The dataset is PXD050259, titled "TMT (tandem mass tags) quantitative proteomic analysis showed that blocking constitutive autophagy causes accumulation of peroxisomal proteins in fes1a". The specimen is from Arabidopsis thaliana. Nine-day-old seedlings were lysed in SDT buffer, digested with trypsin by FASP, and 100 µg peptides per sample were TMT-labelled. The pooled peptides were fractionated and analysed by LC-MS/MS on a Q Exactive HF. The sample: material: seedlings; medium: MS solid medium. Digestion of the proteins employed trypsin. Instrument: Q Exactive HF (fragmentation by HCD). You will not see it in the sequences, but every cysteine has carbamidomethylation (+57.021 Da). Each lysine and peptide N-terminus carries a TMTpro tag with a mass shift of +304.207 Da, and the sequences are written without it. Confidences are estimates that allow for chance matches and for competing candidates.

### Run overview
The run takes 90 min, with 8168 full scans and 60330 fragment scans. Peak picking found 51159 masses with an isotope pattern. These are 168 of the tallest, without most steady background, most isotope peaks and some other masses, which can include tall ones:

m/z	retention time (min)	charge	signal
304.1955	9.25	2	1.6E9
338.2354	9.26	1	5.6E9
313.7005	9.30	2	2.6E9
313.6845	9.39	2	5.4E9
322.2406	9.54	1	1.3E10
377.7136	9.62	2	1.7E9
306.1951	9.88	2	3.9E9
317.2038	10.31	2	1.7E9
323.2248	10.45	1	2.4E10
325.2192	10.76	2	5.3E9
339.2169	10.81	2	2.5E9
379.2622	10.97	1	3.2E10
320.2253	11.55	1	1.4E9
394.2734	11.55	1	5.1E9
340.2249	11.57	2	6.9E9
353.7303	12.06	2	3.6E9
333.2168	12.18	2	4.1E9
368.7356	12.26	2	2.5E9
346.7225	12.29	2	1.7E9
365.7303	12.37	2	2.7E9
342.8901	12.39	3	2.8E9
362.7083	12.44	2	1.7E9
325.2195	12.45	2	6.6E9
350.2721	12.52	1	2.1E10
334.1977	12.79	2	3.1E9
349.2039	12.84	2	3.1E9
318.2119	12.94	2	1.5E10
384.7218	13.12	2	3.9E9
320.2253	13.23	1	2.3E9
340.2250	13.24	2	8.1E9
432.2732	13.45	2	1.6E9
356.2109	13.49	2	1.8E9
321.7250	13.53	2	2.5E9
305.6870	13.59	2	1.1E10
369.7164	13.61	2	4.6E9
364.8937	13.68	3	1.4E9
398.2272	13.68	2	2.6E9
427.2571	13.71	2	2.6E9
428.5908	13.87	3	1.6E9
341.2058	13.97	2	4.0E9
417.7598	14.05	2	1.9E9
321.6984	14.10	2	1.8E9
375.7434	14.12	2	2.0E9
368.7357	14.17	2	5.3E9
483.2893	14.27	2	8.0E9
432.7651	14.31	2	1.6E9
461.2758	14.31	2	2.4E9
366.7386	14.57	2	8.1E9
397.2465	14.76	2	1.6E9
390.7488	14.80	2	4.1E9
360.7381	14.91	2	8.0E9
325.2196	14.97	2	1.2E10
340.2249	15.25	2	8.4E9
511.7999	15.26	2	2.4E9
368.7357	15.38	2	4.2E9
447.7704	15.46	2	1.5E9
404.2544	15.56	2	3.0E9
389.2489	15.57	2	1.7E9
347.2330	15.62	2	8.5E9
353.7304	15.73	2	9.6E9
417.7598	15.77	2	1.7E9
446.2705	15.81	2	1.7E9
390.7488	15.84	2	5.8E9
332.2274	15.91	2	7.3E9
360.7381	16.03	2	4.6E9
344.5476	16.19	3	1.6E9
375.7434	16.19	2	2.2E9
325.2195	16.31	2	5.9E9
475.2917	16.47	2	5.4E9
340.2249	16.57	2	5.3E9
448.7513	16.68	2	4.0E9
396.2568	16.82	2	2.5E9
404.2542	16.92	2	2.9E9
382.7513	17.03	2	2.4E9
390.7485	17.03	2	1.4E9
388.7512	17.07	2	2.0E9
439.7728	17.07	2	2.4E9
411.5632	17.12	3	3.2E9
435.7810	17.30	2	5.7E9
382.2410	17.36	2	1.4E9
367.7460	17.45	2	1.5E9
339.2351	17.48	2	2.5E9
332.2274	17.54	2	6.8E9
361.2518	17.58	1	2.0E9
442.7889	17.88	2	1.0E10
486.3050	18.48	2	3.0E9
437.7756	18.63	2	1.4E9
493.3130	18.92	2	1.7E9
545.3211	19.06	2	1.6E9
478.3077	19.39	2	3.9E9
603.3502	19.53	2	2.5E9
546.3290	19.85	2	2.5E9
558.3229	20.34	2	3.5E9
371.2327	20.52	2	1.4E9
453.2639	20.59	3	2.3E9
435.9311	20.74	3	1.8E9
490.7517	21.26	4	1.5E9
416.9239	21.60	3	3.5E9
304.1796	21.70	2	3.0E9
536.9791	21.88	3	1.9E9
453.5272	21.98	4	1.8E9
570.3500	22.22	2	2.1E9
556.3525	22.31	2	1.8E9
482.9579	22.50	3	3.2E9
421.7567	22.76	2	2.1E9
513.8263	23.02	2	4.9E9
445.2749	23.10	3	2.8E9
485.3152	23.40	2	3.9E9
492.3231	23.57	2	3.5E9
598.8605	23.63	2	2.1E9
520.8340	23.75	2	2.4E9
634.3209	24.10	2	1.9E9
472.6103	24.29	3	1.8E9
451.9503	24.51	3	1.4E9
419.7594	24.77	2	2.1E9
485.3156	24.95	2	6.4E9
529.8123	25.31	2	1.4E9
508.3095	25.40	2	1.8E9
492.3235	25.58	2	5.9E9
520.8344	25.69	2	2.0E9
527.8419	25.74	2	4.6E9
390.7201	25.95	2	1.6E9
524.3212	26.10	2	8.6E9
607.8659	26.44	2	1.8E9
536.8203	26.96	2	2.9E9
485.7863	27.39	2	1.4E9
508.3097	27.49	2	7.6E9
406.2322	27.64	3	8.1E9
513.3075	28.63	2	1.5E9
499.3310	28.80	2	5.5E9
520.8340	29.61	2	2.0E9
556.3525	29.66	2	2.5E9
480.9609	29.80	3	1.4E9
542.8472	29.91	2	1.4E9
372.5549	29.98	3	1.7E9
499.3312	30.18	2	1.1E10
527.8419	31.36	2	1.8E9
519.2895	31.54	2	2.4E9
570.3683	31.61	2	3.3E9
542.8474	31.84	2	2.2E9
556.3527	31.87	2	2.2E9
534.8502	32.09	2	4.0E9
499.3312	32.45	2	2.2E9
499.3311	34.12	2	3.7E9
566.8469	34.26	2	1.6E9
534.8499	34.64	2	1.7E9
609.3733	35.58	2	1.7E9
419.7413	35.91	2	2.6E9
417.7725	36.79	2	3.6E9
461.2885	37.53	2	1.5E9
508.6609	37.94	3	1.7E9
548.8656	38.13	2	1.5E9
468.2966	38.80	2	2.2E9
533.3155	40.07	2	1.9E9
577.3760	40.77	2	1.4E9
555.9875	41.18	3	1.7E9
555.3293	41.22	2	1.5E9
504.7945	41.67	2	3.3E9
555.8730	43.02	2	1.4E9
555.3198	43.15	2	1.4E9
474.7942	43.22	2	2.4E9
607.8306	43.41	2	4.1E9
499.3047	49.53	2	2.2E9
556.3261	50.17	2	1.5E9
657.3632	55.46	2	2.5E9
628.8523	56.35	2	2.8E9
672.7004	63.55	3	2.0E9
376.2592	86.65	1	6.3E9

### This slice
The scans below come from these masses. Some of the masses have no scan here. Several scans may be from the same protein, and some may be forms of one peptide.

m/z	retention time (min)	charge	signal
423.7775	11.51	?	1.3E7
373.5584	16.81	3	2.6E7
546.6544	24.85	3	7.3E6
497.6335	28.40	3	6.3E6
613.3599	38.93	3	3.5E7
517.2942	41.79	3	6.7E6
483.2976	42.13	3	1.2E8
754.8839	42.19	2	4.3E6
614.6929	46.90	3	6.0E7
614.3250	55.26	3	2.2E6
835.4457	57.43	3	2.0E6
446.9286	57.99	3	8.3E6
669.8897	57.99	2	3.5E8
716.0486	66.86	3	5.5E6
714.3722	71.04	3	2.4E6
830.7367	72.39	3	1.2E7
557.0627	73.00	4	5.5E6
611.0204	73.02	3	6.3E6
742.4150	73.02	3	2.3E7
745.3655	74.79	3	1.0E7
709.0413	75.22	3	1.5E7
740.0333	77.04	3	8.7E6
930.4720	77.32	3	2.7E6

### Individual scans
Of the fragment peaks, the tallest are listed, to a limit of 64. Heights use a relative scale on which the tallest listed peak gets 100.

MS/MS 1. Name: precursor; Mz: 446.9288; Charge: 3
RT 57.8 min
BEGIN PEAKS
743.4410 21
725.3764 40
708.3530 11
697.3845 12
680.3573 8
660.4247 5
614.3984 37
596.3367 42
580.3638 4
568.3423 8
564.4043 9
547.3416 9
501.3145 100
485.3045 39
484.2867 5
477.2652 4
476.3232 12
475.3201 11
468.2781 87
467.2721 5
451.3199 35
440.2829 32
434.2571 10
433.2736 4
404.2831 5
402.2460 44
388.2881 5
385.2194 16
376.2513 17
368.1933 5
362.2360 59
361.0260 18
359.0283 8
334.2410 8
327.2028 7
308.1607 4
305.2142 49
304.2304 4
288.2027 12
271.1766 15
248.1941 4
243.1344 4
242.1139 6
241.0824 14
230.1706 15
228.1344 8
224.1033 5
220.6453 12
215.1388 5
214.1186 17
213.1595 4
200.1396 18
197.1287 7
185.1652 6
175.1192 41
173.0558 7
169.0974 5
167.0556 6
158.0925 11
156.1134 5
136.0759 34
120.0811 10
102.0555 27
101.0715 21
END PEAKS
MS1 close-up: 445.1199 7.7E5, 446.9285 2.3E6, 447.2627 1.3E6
Fragment annotation: 501.3145 = y4; 468.2781 = b1; 305.2142 = intact tag; 402.2460 = y3; 596.3367 = b2; 175.1192 = y1; 725.3764 = b3; 614.3984 = y5; 136.0759 = imm. Y; 440.2829 = a1; 102.0555 = imm. E; 743.4410 = y6; 101.0715 = imm. Q; 200.1396 = int NI-CO; 214.1186 = int VN; 385.2194 = y3-NH3; 271.1766 = y2-NH3; 697.3845 = a3; 288.2027 = y2; 158.0925 = y1-NH3; 708.3530 = b3-NH3; 568.3423 = a2; 228.1344 = int NI; 327.2028 = int IVN; 185.1652 = int IV-CO; 484.2867 = y4-NH3; 215.1388 = int EI-CO; 213.1595 = int IV; 243.1344 = int EI
ID: YQEIVNIR, probability 99%
Source protein: V-type proton ATPase subunit B3 (VHA-B3, Q8W4E2) (or a close relative)

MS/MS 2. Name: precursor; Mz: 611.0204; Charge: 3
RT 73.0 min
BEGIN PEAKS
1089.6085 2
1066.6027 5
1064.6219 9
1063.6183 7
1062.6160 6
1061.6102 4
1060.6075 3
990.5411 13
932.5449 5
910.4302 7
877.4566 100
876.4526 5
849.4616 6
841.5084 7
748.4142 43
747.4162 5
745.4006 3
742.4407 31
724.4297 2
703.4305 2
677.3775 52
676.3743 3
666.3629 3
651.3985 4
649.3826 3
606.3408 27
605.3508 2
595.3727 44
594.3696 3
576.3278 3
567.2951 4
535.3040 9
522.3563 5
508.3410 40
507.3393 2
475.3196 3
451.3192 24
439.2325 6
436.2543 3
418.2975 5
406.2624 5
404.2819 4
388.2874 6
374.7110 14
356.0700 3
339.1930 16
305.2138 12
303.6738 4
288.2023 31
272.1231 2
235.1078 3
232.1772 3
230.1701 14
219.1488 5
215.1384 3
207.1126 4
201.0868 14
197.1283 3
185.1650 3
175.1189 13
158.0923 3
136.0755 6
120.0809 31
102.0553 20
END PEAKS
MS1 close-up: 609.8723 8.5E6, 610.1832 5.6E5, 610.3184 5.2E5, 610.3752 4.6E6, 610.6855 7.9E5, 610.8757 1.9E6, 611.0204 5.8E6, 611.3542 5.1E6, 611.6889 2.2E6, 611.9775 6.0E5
Fragment annotation: 877.4566 = b6; 677.3775 = b4; 595.3727 = y3; 748.4142 = b5; 508.3410 = y2; 120.0809 = imm. F; 742.4407 = y4; 606.3408 = b3; 451.3192 = y1; 102.0553 = imm. E; 201.0868 = int EA; 990.5411 = b7; 305.2138 = intact tag; 535.3040 = b2; 841.5084 = y5; 849.4616 = a6; 1066.6027 = y7-NH3; 406.2624 = b1; 207.1126 = int FS-CO; 1061.6102 = a8; 235.1078 = int FS; 649.3826 = a4; 1089.6085 = b8; 724.4297 = y4-H2O; 272.1231 = int EAA
ID: TEAAAEIVFSGK, probability 99%
Source protein: hypothetical protein (AN1_LOCUS6189, A0A654EN28)

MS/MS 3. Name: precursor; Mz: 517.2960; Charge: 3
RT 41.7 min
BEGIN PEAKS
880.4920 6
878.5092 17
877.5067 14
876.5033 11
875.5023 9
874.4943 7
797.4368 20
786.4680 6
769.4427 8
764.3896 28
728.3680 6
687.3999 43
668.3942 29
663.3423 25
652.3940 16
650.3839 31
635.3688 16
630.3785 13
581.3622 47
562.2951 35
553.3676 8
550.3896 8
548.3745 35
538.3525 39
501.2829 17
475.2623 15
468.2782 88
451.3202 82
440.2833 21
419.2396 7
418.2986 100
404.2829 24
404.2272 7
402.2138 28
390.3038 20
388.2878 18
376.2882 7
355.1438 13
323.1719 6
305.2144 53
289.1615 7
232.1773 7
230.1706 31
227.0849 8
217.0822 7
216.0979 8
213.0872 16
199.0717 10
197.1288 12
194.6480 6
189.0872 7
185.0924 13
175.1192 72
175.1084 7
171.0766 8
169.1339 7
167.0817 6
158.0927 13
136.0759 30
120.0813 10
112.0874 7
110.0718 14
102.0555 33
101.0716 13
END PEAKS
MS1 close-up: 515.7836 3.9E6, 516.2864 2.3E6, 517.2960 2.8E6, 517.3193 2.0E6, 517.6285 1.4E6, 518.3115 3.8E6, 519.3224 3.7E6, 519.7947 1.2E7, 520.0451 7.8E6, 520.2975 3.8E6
Fragment annotation: 468.2782 = b1; 451.3202 = y1; 305.2144 = intact tag; 581.3622 = b2; 538.3525 = y2; 102.0555 = imm. E; 650.3839 = b3-H2O; 136.0759 = imm. Y; 668.3942 = b3; 440.2833 = a1; 797.4368 = b4; 635.3688 = y3-NH3; 652.3940 = y3; 553.3676 = a2; 769.4427 = a4
ID: YLSETNSK, probability 95%
Source protein: CLP protease regulatory subunit CLPX1, mitochondrial (CLPX1, Q9FK07)

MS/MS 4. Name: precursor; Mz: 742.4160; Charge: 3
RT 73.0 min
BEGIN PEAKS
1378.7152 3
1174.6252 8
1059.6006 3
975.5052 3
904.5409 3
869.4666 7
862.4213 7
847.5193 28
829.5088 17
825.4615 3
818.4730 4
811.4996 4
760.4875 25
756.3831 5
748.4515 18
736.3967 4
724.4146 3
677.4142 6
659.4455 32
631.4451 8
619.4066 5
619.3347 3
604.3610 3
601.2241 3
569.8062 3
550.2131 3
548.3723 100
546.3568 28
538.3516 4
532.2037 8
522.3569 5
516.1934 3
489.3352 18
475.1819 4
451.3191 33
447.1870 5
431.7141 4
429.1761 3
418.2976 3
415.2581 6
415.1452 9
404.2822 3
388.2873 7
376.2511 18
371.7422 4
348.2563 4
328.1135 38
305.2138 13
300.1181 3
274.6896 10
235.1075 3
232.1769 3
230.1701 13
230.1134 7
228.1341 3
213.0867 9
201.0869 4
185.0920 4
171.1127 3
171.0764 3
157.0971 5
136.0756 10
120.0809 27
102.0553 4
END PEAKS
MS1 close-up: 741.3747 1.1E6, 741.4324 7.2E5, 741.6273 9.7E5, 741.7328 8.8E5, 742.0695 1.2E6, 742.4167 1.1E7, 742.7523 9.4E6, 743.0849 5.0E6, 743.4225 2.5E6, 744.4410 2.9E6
Fragment annotation: 548.3723 = y2; 328.1135 = int PDD; 451.3191 = y1; 659.4455 = b4; 546.3568 = b3; 847.5193 = b6; 120.0809 = imm. F; 760.4875 = b5; 376.2511 = b1; 489.3352 = b2; 748.4515 = y4; 829.5088 = b6-H2O; 305.2138 = intact tag; 274.6896 = y2 2+; 415.1452 = int SPDD; 213.0867 = int PD; 532.2037 = int PDDFG; 631.4451 = a4; 1174.6252 = b9; 677.4142 = y3; 415.2581 = y5-H2O 2+; 157.0971 = int GV; 102.0553 = imm. E; 201.0869 = int AE; 185.0920 = int SP; 475.1819 = int PDDF; 348.2563 = a1; 300.1181 = int SPD; 228.1341 = int GVA; 171.1127 = int IG; 1059.6006 = b8; 1378.7152 = b11; 904.5409 = y6
ID: AIGITSPDDFGVAEPK, probability 99%
Source protein: Protein CHLORORESPIRATORY REDUCTION 6, chloroplastic (CRR6, O82258)
Probably mixed in: EGQNEIFYITGESK (3+), giving 538.3516 = y2; 619.3347 = b3; 724.4146 = y4; 825.4615 = y5; 862.4213 = b5; 975.5052 = b6

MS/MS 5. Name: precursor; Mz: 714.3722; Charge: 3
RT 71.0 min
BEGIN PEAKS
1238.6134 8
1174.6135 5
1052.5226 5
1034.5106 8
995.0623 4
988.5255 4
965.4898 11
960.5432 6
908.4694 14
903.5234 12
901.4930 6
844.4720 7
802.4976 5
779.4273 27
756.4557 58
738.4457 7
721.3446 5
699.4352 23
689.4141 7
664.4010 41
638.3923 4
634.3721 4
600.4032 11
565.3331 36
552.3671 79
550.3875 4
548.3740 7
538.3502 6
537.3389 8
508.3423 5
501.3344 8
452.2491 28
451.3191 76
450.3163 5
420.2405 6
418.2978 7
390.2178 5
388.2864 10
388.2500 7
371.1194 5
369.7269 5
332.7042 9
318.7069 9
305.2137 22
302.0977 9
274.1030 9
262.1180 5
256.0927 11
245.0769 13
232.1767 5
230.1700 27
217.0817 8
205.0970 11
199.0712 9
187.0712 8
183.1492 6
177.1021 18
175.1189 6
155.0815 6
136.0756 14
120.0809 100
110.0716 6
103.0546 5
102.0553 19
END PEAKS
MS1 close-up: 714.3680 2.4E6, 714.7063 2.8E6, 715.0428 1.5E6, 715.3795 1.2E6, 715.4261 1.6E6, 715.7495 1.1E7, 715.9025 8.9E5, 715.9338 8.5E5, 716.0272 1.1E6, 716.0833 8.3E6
Fragment annotation: 120.0809 = imm. F; 552.3671 = y2; 451.3191 = y1; 756.4557 = y4; 664.4010 = b3; 565.3331 = b2; 452.2491 = b1; 779.4273 = b4; 699.4352 = y3; 305.2137 = intact tag; 102.0553 = imm. E; 177.1021 = int GF-CO; 908.4694 = b5; 245.0769 = int DE; 903.5234 = y5; 965.4898 = b6; 205.0970 = int GF; 600.4032 = b3-CH4SO; 256.0927 = int EGS-H2O; 199.0712 = int SE-H2O; 302.0977 = int DEG; 274.1030 = int EGS; 1034.5106 = b7-H2O; 217.0817 = int SE; 537.3389 = a2; 187.0712 = int EG; 501.3344 = b2-CH4SO; 844.4720 = b5-CH4SO; 738.4457 = y4-H2O; 960.5432 = y6; 901.4930 = b6-CH4SO; 369.7269 = y4-H2O 2+; 1052.5226 = b7; 262.1180 = int GFG; 988.5255 = b7-CH4SO
ID: M(+15.99)IVDEGSEGFGFTK, probability 99%
Source protein: hypothetical protein (AN1_LOCUS6189, A0A654EN28)

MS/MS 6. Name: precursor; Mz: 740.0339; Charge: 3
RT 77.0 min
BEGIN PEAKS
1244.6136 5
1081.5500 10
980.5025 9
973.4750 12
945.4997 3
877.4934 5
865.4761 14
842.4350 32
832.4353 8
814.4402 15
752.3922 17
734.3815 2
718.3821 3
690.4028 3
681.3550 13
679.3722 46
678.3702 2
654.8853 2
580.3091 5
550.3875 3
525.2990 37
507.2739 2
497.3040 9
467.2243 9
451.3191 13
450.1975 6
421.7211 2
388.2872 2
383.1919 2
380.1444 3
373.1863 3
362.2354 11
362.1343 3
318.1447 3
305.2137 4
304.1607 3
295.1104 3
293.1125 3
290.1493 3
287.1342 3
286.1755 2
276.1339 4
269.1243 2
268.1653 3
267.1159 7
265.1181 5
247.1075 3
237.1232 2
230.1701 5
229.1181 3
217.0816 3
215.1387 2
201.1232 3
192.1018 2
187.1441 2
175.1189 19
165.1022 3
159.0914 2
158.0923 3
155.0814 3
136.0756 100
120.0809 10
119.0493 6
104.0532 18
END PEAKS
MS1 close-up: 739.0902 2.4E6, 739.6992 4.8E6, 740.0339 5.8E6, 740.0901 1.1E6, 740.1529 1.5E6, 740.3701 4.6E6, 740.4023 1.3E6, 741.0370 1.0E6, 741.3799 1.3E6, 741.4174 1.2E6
Fragment annotation: 136.0756 = imm. Y; 679.3722 = b4; 525.2990 = b2; 842.4350 = b5; 175.1189 = y1; 104.0532 = imm. M; 752.3922 = y6; 814.4402 = a5; 865.4761 = y7; 681.3550 = y5; 973.4750 = b6; 362.2354 = b1; 1081.5500 = y9; 497.3040 = a2; 980.5025 = y8; 467.2243 = y3; 267.1159 = int YM-CO; 450.1975 = y3-NH3; 580.3091 = y4; 1244.6136 = y10; 265.1181 = int YT; 305.2137 = intact tag; 268.1653 = int LAT-H2O; 293.1125 = int YE; 362.1343 = int YTD-H2O; 304.1607 = y2; 380.1444 = int YTD; 201.1232 = int DL-CO; 158.0923 = y1-NH3; 287.1342 = y2-NH3; 247.1075 = int YT-H2O; 295.1104 = int YM; 155.0814 = int PG; 217.0816 = int TD; 229.1181 = int DL; 318.1447 = int YPG; 187.1441 = int TI-CO; 237.1232 = int YT-CO; 286.1755 = int LAT; 734.3815 = y6-H2O; 215.1387 = int TI
ID: GYPGYMYTDLATIYER as its M+1 isotope, probability 99%
Source protein: V-type proton ATPase subunit B3 (VHA-B3, Q8W4E2) (or a close relative)

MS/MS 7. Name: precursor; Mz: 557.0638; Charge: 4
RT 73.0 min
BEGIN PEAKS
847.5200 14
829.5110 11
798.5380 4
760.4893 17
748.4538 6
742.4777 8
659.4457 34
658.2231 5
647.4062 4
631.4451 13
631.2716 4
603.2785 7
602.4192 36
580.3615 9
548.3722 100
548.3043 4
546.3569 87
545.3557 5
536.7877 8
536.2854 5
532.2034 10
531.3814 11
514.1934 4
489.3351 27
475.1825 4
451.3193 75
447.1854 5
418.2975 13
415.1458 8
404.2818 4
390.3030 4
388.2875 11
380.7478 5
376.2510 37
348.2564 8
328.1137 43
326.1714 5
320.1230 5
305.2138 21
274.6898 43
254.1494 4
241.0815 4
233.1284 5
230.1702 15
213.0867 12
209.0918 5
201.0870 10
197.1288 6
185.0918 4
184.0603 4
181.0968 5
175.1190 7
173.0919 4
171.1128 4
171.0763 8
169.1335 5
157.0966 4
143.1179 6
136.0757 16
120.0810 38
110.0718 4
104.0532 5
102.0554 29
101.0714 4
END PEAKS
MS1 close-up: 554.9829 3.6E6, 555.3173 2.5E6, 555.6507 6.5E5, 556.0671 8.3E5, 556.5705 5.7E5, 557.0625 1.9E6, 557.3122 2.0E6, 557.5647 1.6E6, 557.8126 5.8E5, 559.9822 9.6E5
Same neutral mass as scan 4, in a different charge state and at about the same time. Shared peaks include scan 4's b3, b4, b5, b6, y1, y2, y2 2+ and y4.
Fragment annotation: 548.3722 = y2; 546.3569 = b3; 451.3193 = y1; 328.1137 = int PDD; 274.6898 = y2 2+; 120.0810 = imm. F; 376.2510 = b1; 659.4457 = b4; 102.0554 = imm. E; 489.3351 = b2; 305.2138 = intact tag; 760.4893 = b5; 847.5200 = b6; 631.4451 = a4; 213.0867 = int PD; 829.5110 = b6-H2O; 201.0870 = int AE; 532.2034 = int PDDFG; 742.4777 = b5-H2O; 348.2564 = a1; 415.1458 = int SPDD; 748.4538 = y4; 143.1179 = int IG-CO; 320.1230 = int DFG; 173.0919 = int AE-CO; 185.0918 = int SP; 475.1825 = int PDDF; 171.1128 = int IG; 157.0966 = int GV; 631.2716 = int PDDFGV
ID: AIGITSPDDFGVAEPK, probability 98%
Source protein: Protein CHLORORESPIRATORY REDUCTION 6, chloroplastic (CRR6, O82258)

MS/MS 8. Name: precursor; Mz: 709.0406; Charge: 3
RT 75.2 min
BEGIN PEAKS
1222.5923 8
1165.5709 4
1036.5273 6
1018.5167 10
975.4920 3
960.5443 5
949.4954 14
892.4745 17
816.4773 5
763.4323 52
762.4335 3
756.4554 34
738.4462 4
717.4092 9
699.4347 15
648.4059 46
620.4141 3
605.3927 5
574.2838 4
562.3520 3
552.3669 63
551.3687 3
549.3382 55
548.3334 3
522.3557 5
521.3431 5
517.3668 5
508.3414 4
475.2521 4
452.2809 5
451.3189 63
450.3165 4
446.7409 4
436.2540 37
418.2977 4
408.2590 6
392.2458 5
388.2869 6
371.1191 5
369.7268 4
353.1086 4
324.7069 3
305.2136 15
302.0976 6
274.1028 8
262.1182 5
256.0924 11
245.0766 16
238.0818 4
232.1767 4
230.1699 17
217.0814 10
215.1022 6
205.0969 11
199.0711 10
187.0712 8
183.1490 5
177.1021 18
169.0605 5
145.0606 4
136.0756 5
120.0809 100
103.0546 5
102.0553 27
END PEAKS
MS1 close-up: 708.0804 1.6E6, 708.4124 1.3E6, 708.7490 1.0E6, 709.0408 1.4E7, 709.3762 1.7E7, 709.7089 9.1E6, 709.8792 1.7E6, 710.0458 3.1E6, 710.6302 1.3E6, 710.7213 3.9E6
Against scan 5, the neutral mass is about 15.99 Da lighter. Recurring here: that scan's y1, y2, y3, y4 and y6. Moved by the same mass: scan 5's b1 to 436.2540, b2 to 549.3382, b3 to 648.4059, b4 to 763.4323, b5 to 892.4745.
Fragment annotation: 120.0809 = imm. F; 451.3189 = y1; 552.3669 = y2; 549.3382 = b2; 763.4323 = b4; 648.4059 = b3; 436.2540 = b1; 756.4554 = y4; 102.0553 = imm. E; 177.1021 = int GF-CO; 892.4745 = b5; 245.0766 = int DE; 305.2136 = intact tag; 699.4347 = y3; 949.4954 = b6; 256.0924 = int EGS-H2O; 205.0969 = int GF; 217.0814 = int SE; 1018.5167 = b7-H2O; 199.0711 = int SE-H2O; 187.0712 = int EG; 1222.5923 = b9; 274.1028 = int EGS; 1036.5273 = b7; 408.2590 = a1; 302.0976 = int DEG; 215.1022 = int VD; 169.0605 = int EG-H2O; 960.5443 = y6; 521.3431 = a2; 262.1182 = int GFG; 738.4462 = y4-H2O; 1165.5709 = b8; 369.7268 = y4-H2O 2+; 145.0606 = int GS; 620.4141 = a3
ID: MIVDEGSEGFGFTK, probability 99%
Source protein: hypothetical protein (AN1_LOCUS6189, A0A654EN28)

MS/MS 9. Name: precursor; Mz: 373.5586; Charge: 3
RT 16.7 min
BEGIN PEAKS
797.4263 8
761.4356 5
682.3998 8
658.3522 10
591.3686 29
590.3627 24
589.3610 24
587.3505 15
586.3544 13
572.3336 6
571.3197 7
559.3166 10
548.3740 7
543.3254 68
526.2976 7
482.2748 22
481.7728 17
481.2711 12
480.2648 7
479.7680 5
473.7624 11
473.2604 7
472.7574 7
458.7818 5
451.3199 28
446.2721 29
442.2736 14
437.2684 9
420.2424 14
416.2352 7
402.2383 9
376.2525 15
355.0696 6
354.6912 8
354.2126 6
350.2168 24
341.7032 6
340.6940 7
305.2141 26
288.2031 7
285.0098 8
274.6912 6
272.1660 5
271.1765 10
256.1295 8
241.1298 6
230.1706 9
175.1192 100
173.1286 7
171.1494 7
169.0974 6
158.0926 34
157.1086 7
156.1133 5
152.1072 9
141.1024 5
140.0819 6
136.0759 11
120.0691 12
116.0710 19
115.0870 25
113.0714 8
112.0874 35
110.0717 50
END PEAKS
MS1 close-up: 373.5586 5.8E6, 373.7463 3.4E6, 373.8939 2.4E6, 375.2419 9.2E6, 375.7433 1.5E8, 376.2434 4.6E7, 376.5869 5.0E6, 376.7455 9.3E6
Fragment annotation: 175.1192 = y1; 543.3254 = y5; 112.0874 = imm. R-NH3; 158.0926 = y1-NH3; 446.2721 = y4; 305.2141 = intact tag; 350.2168 = y6 2+; 420.2424 = b1; 559.3166 = b2-NH3; 271.1765 = y2-NH3; 256.1295 = int PAS; 682.3998 = y6-NH3; 157.1086 = y1-H2O; 526.2976 = y5-NH3; 416.2352 = b5 2+; 288.2031 = y2; 341.7032 = y6-NH3 2+; 272.1660 = y5 2+
ID: DRPASLR, probability 98%
Source protein: RBR-type E3 ubiquitin transferase (AT9943_LOCUS4682, A0A7G2E2L5)

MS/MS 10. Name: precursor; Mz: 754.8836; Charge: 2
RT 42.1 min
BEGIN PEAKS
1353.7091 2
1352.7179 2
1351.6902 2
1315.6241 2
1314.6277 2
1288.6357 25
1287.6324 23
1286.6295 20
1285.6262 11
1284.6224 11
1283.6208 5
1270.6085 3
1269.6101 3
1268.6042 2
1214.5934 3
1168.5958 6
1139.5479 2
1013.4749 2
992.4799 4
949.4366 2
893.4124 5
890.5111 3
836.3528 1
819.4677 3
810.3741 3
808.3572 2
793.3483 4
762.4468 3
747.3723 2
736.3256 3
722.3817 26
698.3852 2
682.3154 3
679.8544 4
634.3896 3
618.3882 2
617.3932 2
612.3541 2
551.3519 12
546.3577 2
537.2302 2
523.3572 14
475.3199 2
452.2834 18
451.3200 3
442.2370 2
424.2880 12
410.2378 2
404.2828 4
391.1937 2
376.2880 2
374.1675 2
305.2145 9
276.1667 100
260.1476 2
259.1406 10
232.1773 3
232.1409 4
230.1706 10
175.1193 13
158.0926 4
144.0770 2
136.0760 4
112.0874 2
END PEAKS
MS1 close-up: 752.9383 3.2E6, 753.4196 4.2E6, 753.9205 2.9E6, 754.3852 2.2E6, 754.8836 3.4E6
Fragment annotation: 276.1667 = y2; 722.3817 = prec-CH4SO 2+; 452.2834 = b1; 523.3572 = a2; 175.1193 = y1; 424.2880 = a1; 551.3519 = b2; 259.1406 = y2-NH3; 305.2145 = intact tag; 1168.5958 = b8-CH4SO; 893.4124 = y8-CH4SO; 136.0760 = imm. Y; 793.3483 = y7-NH3; 158.0926 = y1-NH3; 992.4799 = y9-CH4SO; 634.3896 = b3-CH4SO; 810.3741 = y7; 1214.5934 = b8-H2O; 890.5111 = b6-CH4SO; 819.4677 = b5-CH4SO; 762.4468 = b4-CH4SO; 682.3154 = y6; 374.1675 = y3-NH3; 112.0874 = imm. R-NH3; 698.3852 = b3; 391.1937 = y3; 1315.6241 = b9-H2O; 537.2302 = y4-NH3
ID: FVM(+15.99)QGAYDTR as its M+1 isotope, probability 99%
Source protein: V-type proton ATPase subunit B3 (VHA-B3, Q8W4E2) (or a close relative)

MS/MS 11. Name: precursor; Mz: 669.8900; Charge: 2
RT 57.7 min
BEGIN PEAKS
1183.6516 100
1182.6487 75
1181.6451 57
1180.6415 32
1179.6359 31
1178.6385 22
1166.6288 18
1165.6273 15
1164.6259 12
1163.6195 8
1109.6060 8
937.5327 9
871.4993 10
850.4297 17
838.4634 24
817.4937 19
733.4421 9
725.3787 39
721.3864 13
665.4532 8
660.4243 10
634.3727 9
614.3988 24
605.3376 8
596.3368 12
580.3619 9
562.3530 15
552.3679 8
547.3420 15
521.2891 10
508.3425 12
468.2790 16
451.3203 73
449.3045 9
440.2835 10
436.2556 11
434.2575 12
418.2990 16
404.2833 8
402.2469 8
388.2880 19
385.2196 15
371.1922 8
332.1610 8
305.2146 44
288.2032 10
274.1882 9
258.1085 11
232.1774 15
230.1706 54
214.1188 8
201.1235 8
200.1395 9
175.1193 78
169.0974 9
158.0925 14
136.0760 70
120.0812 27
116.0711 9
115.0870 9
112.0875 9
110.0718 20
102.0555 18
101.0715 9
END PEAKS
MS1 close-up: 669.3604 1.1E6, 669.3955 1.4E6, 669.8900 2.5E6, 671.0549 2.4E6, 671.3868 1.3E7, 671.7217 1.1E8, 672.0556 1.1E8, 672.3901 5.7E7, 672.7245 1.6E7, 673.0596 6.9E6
The same neutral mass as scan 1, in a different charge state and at about the same time. The peaks in common include scan 1's b1, b2, b3, y1, y2, y3 and y5.
Fragment annotation: 175.1193 = y1; 136.0760 = imm. Y; 305.2146 = intact tag; 725.3787 = b3; 838.4634 = b4; 614.3988 = y5; 102.0555 = imm. E; 468.2790 = b1; 385.2196 = y3-NH3; 158.0925 = y1-NH3; 596.3368 = b2; 436.2556 = y7 2+; 440.2835 = a1; 871.4993 = y7; 288.2032 = y2; 112.0875 = imm. R-NH3; 937.5327 = b5; 101.0715 = imm. Q; 402.2469 = y3; 371.1922 = int QEI
ID: YQEIVNIR, probability 99%
Source protein: V-type proton ATPase subunit B3 (VHA-B3, Q8W4E2) (or a close relative)
Probably mixed in: TDLVPAYVR (2+), giving 274.1882 = y2; 521.2891 = b2; 605.3376 = y5; 634.3727 = b3; 733.4421 = b4; 817.4937 = y7

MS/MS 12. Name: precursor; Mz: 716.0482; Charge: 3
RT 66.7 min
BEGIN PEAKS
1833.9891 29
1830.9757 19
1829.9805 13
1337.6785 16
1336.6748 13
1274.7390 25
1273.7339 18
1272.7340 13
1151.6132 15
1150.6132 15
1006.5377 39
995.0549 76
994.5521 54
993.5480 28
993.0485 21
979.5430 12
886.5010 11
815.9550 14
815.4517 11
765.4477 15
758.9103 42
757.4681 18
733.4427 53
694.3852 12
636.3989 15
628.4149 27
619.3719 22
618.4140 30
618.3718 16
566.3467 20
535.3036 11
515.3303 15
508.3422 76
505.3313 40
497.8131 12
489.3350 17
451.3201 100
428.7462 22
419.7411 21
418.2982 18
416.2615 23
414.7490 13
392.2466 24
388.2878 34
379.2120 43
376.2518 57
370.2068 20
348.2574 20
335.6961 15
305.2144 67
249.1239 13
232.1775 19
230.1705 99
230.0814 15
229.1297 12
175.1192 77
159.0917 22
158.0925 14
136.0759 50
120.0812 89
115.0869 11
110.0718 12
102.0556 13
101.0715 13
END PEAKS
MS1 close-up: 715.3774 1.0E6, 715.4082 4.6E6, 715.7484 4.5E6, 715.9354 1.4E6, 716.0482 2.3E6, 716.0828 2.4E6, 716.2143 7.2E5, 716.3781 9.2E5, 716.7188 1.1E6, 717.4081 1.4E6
Fragment annotation: 451.3201 = y1; 120.0812 = imm. F; 508.3422 = y2; 305.2144 = intact tag; 733.4427 = b4; 505.3313 = b2; 1006.5377 = b7; 618.4140 = b3; 392.2466 = b1; 619.3719 = y3-NH3; 636.3989 = y3; 101.0715 = imm. Q
ID: SLLDTGDFDGANQGK, probability 99%
Source protein: RBR-type E3 ubiquitin transferase (AT9943_LOCUS4682, A0A7G2E2L5)

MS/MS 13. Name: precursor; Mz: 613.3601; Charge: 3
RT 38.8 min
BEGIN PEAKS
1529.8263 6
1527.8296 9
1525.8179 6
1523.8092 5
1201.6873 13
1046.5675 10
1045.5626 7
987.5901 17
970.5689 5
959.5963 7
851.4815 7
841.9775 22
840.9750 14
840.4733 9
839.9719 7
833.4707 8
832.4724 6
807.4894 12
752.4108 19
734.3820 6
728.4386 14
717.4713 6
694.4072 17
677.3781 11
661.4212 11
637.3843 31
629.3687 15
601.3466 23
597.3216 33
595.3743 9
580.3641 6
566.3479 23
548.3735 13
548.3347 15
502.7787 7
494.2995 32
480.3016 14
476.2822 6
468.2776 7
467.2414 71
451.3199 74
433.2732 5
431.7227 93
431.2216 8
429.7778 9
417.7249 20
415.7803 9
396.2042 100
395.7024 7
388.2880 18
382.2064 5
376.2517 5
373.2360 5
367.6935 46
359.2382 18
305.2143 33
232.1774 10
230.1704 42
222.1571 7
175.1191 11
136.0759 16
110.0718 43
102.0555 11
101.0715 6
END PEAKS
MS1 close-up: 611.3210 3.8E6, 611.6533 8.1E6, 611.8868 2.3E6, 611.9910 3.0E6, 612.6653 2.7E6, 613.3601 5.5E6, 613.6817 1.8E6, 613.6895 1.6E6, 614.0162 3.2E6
Fragment annotation: 451.3199 = y1; 305.2143 = intact tag; 494.2995 = b6 2+; 637.3843 = y3; 601.3466 = b8 2+; 752.4108 = y4; 987.5901 = b6; 629.3687 = b3-NH3; 728.4386 = b4-NH3; 1201.6873 = b8; 102.0555 = imm. E; 429.7778 = b5 2+; 833.4707 = y5-H2O; 959.5963 = a6; 851.4815 = y5; 101.0715 = imm. Q; 580.3641 = y2; 970.5689 = b6-NH3; 373.2360 = b4 2+
ID: RGQVLEVDGEK, probability 99%
Source protein: V-type proton ATPase subunit B3 (VHA-B3, Q8W4E2) (or a close relative)

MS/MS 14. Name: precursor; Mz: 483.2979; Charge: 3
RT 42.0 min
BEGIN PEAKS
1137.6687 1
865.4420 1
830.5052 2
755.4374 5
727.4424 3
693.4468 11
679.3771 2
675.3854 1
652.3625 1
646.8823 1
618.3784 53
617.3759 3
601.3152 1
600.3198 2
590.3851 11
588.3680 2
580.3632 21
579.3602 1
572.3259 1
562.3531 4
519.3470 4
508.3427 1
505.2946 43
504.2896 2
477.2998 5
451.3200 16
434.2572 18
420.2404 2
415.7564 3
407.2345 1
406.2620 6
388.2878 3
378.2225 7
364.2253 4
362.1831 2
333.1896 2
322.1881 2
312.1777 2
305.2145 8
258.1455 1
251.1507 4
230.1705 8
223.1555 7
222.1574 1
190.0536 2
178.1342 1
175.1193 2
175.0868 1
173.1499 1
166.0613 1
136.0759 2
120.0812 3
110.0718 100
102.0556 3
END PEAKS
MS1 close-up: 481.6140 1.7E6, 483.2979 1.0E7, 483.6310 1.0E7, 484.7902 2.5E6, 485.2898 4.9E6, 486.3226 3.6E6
Fragment annotation: 110.0718 = imm. H; 618.3784 = b3; 505.2946 = b2; 580.3632 = y2; 434.2572 = b1; 451.3200 = y1; 693.4468 = y3; 590.3851 = a3; 305.2145 = intact tag; 223.1555 = int LH-CO; 378.2225 = b4 2+; 406.2620 = a1; 755.4374 = b4; 251.1507 = int LH; 562.3531 = y2-H2O; 102.0556 = imm. E; 727.4424 = a4; 415.7564 = y4 2+; 830.5052 = y4; 322.1881 = int ALH
ID: EALHIEK, probability 99%
Source protein: Serine carboxypeptidase-like 8 (SCPL8, Q8RUW5)

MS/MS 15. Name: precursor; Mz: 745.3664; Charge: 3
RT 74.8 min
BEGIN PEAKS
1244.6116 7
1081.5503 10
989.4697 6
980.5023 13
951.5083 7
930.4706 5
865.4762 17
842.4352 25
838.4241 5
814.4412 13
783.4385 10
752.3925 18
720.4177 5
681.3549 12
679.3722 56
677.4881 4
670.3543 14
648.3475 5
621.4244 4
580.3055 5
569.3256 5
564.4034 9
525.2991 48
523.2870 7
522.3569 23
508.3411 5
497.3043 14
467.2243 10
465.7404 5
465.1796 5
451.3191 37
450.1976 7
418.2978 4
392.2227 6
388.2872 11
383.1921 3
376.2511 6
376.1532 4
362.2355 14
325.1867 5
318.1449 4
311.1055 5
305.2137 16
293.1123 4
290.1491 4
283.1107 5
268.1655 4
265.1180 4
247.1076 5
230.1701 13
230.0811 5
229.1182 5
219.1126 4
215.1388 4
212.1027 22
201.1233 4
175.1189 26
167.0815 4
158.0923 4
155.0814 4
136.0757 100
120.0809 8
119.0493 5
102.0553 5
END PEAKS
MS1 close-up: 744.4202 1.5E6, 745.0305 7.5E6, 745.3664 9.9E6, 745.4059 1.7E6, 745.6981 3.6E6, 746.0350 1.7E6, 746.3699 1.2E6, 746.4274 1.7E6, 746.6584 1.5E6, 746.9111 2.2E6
Fragment annotation: 136.0757 = imm. Y; 679.3722 = b4; 525.2991 = b2; 175.1189 = y1; 842.4352 = b5; 752.3925 = y6; 865.4762 = y7; 305.2137 = intact tag; 362.2355 = b1; 497.3043 = a2; 814.4412 = a5; 980.5023 = y8; 681.3549 = y5; 1081.5503 = y9; 467.2243 = y3; 1244.6116 = y10; 450.1976 = y3-NH3; 989.4697 = b6; 580.3055 = y4; 229.1182 = int DL; 102.0553 = imm. E; 311.1055 = int YM(+15.99); 247.1076 = int YT-H2O; 283.1107 = int YM(+15.99)-CO; 465.1796 = int PGYM(+15.99); 318.1449 = int YPG; 265.1180 = int YT; 155.0814 = int PG; 201.1233 = int DL-CO; 215.1388 = int TI; 158.0923 = y1-NH3; 293.1123 = int YE
ID: GYPGYM(+15.99)YTDLATIYER as its M+1 isotope, probability 99%
Source protein: V-type proton ATPase subunit B3 (VHA-B3, Q8W4E2) (or a close relative)

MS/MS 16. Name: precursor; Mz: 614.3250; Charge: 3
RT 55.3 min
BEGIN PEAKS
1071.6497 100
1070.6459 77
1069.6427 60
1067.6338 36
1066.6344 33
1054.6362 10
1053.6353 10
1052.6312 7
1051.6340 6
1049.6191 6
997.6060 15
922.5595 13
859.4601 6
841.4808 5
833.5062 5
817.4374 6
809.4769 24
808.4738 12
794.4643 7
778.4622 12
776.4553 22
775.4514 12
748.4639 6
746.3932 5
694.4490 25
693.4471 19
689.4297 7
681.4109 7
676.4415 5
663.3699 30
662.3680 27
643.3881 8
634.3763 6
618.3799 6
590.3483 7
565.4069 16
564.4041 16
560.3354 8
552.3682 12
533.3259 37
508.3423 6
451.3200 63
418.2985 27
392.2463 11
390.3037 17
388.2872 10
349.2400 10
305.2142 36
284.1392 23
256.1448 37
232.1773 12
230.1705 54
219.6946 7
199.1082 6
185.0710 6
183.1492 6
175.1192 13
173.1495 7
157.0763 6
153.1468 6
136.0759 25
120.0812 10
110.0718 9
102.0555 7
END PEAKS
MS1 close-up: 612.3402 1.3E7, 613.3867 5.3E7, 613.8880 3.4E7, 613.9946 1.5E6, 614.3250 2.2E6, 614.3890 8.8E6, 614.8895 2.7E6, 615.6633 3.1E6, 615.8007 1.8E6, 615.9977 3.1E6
Fragment annotation: 305.2142 = intact tag; 136.0759 = imm. Y; 175.1192 = y1; 392.2463 = b1; 643.3881 = y6; 560.3354 = b3; 102.0555 = imm. E; 817.4374 = b6; 859.4601 = y8; 746.3932 = b5
ID: SPAEGAYSEGLLNAR as its M+2 isotope, probability 70%; or something else, probability 30%
Source protein: hypothetical protein (AN1_LOCUS6189, A0A654EN28), if the peptide is right

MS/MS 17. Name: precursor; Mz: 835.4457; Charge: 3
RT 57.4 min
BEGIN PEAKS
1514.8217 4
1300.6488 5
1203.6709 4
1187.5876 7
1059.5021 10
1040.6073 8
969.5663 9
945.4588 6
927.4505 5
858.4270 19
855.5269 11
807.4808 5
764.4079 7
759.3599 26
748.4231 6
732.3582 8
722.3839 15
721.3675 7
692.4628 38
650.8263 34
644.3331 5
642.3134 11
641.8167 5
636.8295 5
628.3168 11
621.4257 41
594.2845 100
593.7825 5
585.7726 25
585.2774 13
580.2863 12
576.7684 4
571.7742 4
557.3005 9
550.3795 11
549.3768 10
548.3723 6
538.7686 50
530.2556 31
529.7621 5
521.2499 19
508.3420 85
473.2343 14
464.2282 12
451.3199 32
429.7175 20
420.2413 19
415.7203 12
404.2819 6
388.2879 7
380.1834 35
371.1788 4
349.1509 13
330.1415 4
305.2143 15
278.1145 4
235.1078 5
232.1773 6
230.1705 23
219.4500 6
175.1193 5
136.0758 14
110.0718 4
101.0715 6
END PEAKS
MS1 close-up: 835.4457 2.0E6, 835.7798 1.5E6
Fragment annotation: 594.2845 = b8 2+; 508.3420 = y2; 621.4257 = y3; 692.4628 = y4; 380.1834 = b4 2+; 650.8263 = b9 2+; 451.3199 = y1; 530.2556 = b7 2+; 759.3599 = b4; 585.7726 = b8-NH3 2+; 429.7175 = b5 2+; 858.4270 = b5; 521.2499 = b7-H2O 2+; 420.2413 = b1; 305.2143 = intact tag; 473.2343 = b6 2+; 136.0758 = imm. Y; 349.1509 = int YAN; 585.2774 = b8-H2O 2+; 464.2282 = b6-H2O 2+; 855.5269 = y5; 642.3134 = b9-NH3 2+; 1059.5021 = b7; 557.3005 = b2; 969.5663 = y6; 732.3582 = b10 2+; 1040.6073 = y7; 945.4588 = b6; 101.0715 = imm. Q; 641.8167 = b9-H2O 2+; 1300.6488 = b9; 644.3331 = b3; 235.1078 = int YA; 927.4505 = b6-H2O; 371.1788 = b4-H2O 2+; 110.0718 = imm. H; 1203.6709 = y8; 330.1415 = int SNQ; 278.1145 = int NY
ID: DHSDVSNQLYANYAIGK as its M+1 isotope, probability 99%
Source protein: V-type proton ATPase subunit B3 (VHA-B3, Q8W4E2) (or a close relative)

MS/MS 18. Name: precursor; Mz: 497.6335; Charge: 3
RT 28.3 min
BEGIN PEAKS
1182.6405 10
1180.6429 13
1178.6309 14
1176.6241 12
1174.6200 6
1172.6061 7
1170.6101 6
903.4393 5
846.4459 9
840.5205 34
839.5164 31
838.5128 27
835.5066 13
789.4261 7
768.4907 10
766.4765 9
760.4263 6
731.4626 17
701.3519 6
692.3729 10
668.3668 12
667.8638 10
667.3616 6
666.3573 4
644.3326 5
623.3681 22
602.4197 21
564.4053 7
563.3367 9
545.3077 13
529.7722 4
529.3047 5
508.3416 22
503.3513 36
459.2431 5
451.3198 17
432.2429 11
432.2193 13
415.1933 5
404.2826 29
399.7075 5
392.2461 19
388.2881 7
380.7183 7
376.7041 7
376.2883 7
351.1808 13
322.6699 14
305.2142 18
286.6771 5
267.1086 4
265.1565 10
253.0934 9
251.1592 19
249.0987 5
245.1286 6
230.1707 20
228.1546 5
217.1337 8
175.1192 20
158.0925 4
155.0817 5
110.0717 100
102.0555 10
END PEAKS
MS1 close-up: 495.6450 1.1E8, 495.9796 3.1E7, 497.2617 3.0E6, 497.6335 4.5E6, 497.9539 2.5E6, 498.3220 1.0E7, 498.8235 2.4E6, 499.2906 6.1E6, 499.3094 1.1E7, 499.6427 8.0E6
Fragment annotation: 110.0717 = imm. H; 503.3513 = b2; 404.2826 = b1; 623.3681 = y3; 508.3416 = y2; 602.4197 = b3; 305.2142 = intact tag; 451.3198 = y1; 731.4626 = b4; 102.0555 = imm. E; 380.7183 = y4 2+; 376.2883 = a1; 760.4263 = y4
ID: VVVEHDGK, probability 99%
Source protein: Ferredoxin C 1, chloroplastic (FDC1, O23344)
Probably mixed in: SHDGPFIAGER (3+), giving 175.1192 = y1; 432.2193 = y4; 529.3047 = b2; 545.3077 = y5; 644.3326 = b3; 692.3729 = y6; 701.3519 = b4; 789.4261 = y7; 846.4459 = y8

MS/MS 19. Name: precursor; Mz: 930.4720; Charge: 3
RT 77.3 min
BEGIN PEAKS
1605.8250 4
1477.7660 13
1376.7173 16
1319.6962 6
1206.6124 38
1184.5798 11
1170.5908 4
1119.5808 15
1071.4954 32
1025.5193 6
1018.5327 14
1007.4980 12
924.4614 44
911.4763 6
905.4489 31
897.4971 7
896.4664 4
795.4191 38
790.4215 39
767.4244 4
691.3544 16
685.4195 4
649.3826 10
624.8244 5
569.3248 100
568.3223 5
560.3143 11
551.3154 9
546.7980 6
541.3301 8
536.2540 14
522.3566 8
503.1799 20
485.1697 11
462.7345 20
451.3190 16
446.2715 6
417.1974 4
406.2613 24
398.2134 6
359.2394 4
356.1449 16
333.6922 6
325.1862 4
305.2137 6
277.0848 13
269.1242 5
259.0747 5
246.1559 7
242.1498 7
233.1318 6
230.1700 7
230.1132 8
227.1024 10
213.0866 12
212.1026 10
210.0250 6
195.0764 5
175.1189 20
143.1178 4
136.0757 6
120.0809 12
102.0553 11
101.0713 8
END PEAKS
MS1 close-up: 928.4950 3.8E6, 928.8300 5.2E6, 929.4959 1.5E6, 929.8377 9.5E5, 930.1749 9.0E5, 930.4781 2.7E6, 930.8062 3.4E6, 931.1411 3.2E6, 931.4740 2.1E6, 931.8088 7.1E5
Fragment annotation: 569.3248 = b2; 924.4614 = b5; 790.4215 = y7; 1206.6124 = y11; 795.4191 = b4; 1071.4954 = b6; 905.4489 = y8; 406.2613 = b1; 503.1799 = int PEEM(+15.99); 175.1189 = y1; 356.1449 = int PEE; 1376.7173 = y13; 691.3544 = y6; 1119.5808 = y10; 1018.5327 = y9; 1477.7660 = y14; 277.0848 = int EM(+15.99); 1007.4980 = b6-CH4SO; 560.3143 = y5; 1184.5798 = b7; 102.0553 = imm. E; 212.1026 = int QT-H2O; 227.1024 = int PE; 551.3154 = b2-H2O; 541.3301 = a2; 101.0713 = imm. Q; 230.1132 = int QT; 246.1559 = y2; 242.1498 = int IQ; 446.2715 = y4; 1319.6962 = y12; 136.0757 = imm. Y; 305.2137 = intact tag; 259.0747 = int EM(+15.99)-H2O; 896.4664 = a5; 1605.8250 = y15; 417.1974 = int STID; 359.2394 = y3; 767.4244 = a4
ID: TYPEEM(+15.99)IQTGISTIDVMNSIAR, probability 99%
Source protein: V-type proton ATPase subunit B3 (VHA-B3, Q8W4E2) (or a close relative)

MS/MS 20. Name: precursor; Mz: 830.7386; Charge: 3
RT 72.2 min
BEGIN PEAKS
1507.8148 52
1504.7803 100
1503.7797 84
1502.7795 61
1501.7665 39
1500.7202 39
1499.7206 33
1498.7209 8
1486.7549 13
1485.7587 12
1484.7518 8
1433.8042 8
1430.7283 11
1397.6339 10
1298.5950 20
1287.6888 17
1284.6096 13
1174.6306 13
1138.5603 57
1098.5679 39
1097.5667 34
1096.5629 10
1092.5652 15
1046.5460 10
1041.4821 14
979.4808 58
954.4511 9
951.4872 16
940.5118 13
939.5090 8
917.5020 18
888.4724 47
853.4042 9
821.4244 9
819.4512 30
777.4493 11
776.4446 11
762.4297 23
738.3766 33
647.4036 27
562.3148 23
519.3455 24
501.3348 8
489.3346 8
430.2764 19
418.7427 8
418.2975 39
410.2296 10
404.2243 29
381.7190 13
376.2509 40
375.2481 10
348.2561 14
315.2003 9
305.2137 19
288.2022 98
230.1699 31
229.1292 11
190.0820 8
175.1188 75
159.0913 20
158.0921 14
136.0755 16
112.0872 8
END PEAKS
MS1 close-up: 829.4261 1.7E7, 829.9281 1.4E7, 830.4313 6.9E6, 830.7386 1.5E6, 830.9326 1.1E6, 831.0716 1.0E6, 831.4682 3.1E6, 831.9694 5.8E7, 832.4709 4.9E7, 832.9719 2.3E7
Fragment annotation: 288.2022 = y2; 175.1188 = y1; 979.4808 = b6; 418.2975 = b1; 738.3766 = y6; 819.4512 = b5; 647.4036 = b3; 519.3455 = b2; 762.4297 = b4; 305.2137 = intact tag; 951.4872 = a6; 1092.5652 = b7; 1041.4821 = y9; 158.0921 = y1-NH3; 1397.6339 = y12; 853.4042 = y7; 954.4511 = y8; 501.3348 = b2-H2O; 112.0872 = imm. R-NH3
ID: LTQDGCIVCPSTDSTFDLR as its M+1 isotope, probability 99%
Source protein: hypothetical protein (AN1_LOCUS6189, A0A654EN28)

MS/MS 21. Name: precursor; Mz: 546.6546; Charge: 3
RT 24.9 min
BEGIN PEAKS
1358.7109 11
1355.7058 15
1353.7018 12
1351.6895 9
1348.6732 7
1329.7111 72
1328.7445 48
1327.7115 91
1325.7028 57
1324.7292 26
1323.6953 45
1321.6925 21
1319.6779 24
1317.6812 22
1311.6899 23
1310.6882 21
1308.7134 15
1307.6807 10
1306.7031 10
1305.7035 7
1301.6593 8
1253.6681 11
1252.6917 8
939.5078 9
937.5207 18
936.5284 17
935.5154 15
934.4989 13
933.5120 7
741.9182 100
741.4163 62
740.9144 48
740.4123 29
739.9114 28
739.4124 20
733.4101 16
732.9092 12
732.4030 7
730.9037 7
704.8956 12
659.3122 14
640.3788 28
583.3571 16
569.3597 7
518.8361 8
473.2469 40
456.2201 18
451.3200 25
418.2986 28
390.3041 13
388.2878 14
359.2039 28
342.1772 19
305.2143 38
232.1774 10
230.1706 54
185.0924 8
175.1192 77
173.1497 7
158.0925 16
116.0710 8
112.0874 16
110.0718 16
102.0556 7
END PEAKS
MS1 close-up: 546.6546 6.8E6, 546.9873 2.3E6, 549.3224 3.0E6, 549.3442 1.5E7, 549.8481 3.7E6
Fragment annotation: 175.1192 = y1; 473.2469 = y4; 305.2143 = intact tag; 640.3788 = b6 2+; 418.2986 = b1; 359.2039 = y3; 342.1772 = y3-NH3; 456.2201 = y4-NH3; 583.3571 = b5 2+; 112.0874 = imm. R-NH3; 158.0925 = y1-NH3; 659.3122 = y6; 390.3041 = a1; 518.8361 = b4 2+; 102.0556 = imm. E
ID: IEKGENPSR, probability 99%
Source protein: RBR-type E3 ubiquitin transferase (AT9943_LOCUS4682, A0A7G2E2L5)

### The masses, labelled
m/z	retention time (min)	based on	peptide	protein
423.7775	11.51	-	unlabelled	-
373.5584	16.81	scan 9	DRPASLR	RBR-type E3 ubiquitin transferase (A0A7G2E2L5)
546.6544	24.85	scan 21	IEKGENPSR	RBR-type E3 ubiquitin transferase (A0A7G2E2L5)
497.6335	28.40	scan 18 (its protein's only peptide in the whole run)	VVVEHDGK	FDC1 (rests on one peptide)
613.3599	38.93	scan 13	RGQVLEVDGEK	VHA-B3 (or a close relative)
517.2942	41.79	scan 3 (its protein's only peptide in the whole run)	YLSETNSK	CLPX1 (rests on one peptide)
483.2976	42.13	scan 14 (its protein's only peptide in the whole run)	EALHIEK	SCPL8 (rests on one peptide)
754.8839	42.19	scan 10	FVM(+15.99)QGAYDTR as its M+1 isotope	VHA-B3 (or a close relative)
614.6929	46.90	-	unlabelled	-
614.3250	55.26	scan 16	SPAEGAYSEGLLNAR as its M+2 isotope (uncertain)	hypothetical protein (A0A654EN28), if the peptide is right
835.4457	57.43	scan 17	DHSDVSNQLYANYAIGK as its M+1 isotope	VHA-B3 (or a close relative)
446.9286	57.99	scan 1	YQEIVNIR	VHA-B3 (or a close relative)
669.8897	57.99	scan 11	YQEIVNIR	VHA-B3 (or a close relative)
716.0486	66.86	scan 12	SLLDTGDFDGANQGK	RBR-type E3 ubiquitin transferase (A0A7G2E2L5)
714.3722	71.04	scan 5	M(+15.99)IVDEGSEGFGFTK	hypothetical protein (A0A654EN28)
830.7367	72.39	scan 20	LTQDGCIVCPSTDSTFDLR as its M+1 isotope	hypothetical protein (A0A654EN28)
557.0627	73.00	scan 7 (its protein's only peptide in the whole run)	AIGITSPDDFGVAEPK	CRR6 (rests on one peptide)
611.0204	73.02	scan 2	TEAAAEIVFSGK	hypothetical protein (A0A654EN28)
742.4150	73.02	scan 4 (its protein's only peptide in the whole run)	AIGITSPDDFGVAEPK	CRR6 (rests on one peptide)
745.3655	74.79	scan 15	GYPGYM(+15.99)YTDLATIYER as its M+1 isotope	VHA-B3 (or a close relative)
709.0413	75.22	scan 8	MIVDEGSEGFGFTK	hypothetical protein (A0A654EN28)
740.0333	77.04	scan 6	GYPGYMYTDLATIYER as its M+1 isotope	VHA-B3 (or a close relative)
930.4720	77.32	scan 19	TYPEEM(+15.99)IQTGISTIDVMNSIAR	VHA-B3 (or a close relative)

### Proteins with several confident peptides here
- Scans 1, 6, 10, 11, 13, 15, 17 and 19: 6 peptides of V-type proton ATPase subunit B3 (VHA-B3, Q8W4E2). These scans cover residues 40-47, 55-65, 136-157, 299-314, 391-407 and 439-448 of its 487 residues. Each could also come from a close relative.
- Scans 2, 5, 8 and 20: 3 peptides of hypothetical protein (AN1_LOCUS6189, A0A654EN28). These scans cover residues 136-154, 200-211 and 228-241 of its 287 residues. Scan 16 may belong here too.
- Scans 9, 12 and 21: 3 peptides of RBR-type E3 ubiquitin transferase (AT9943_LOCUS4682, A0A7G2E2L5). These scans cover residues 245-259, 928-934 and 1205-1213 of its 1904 residues.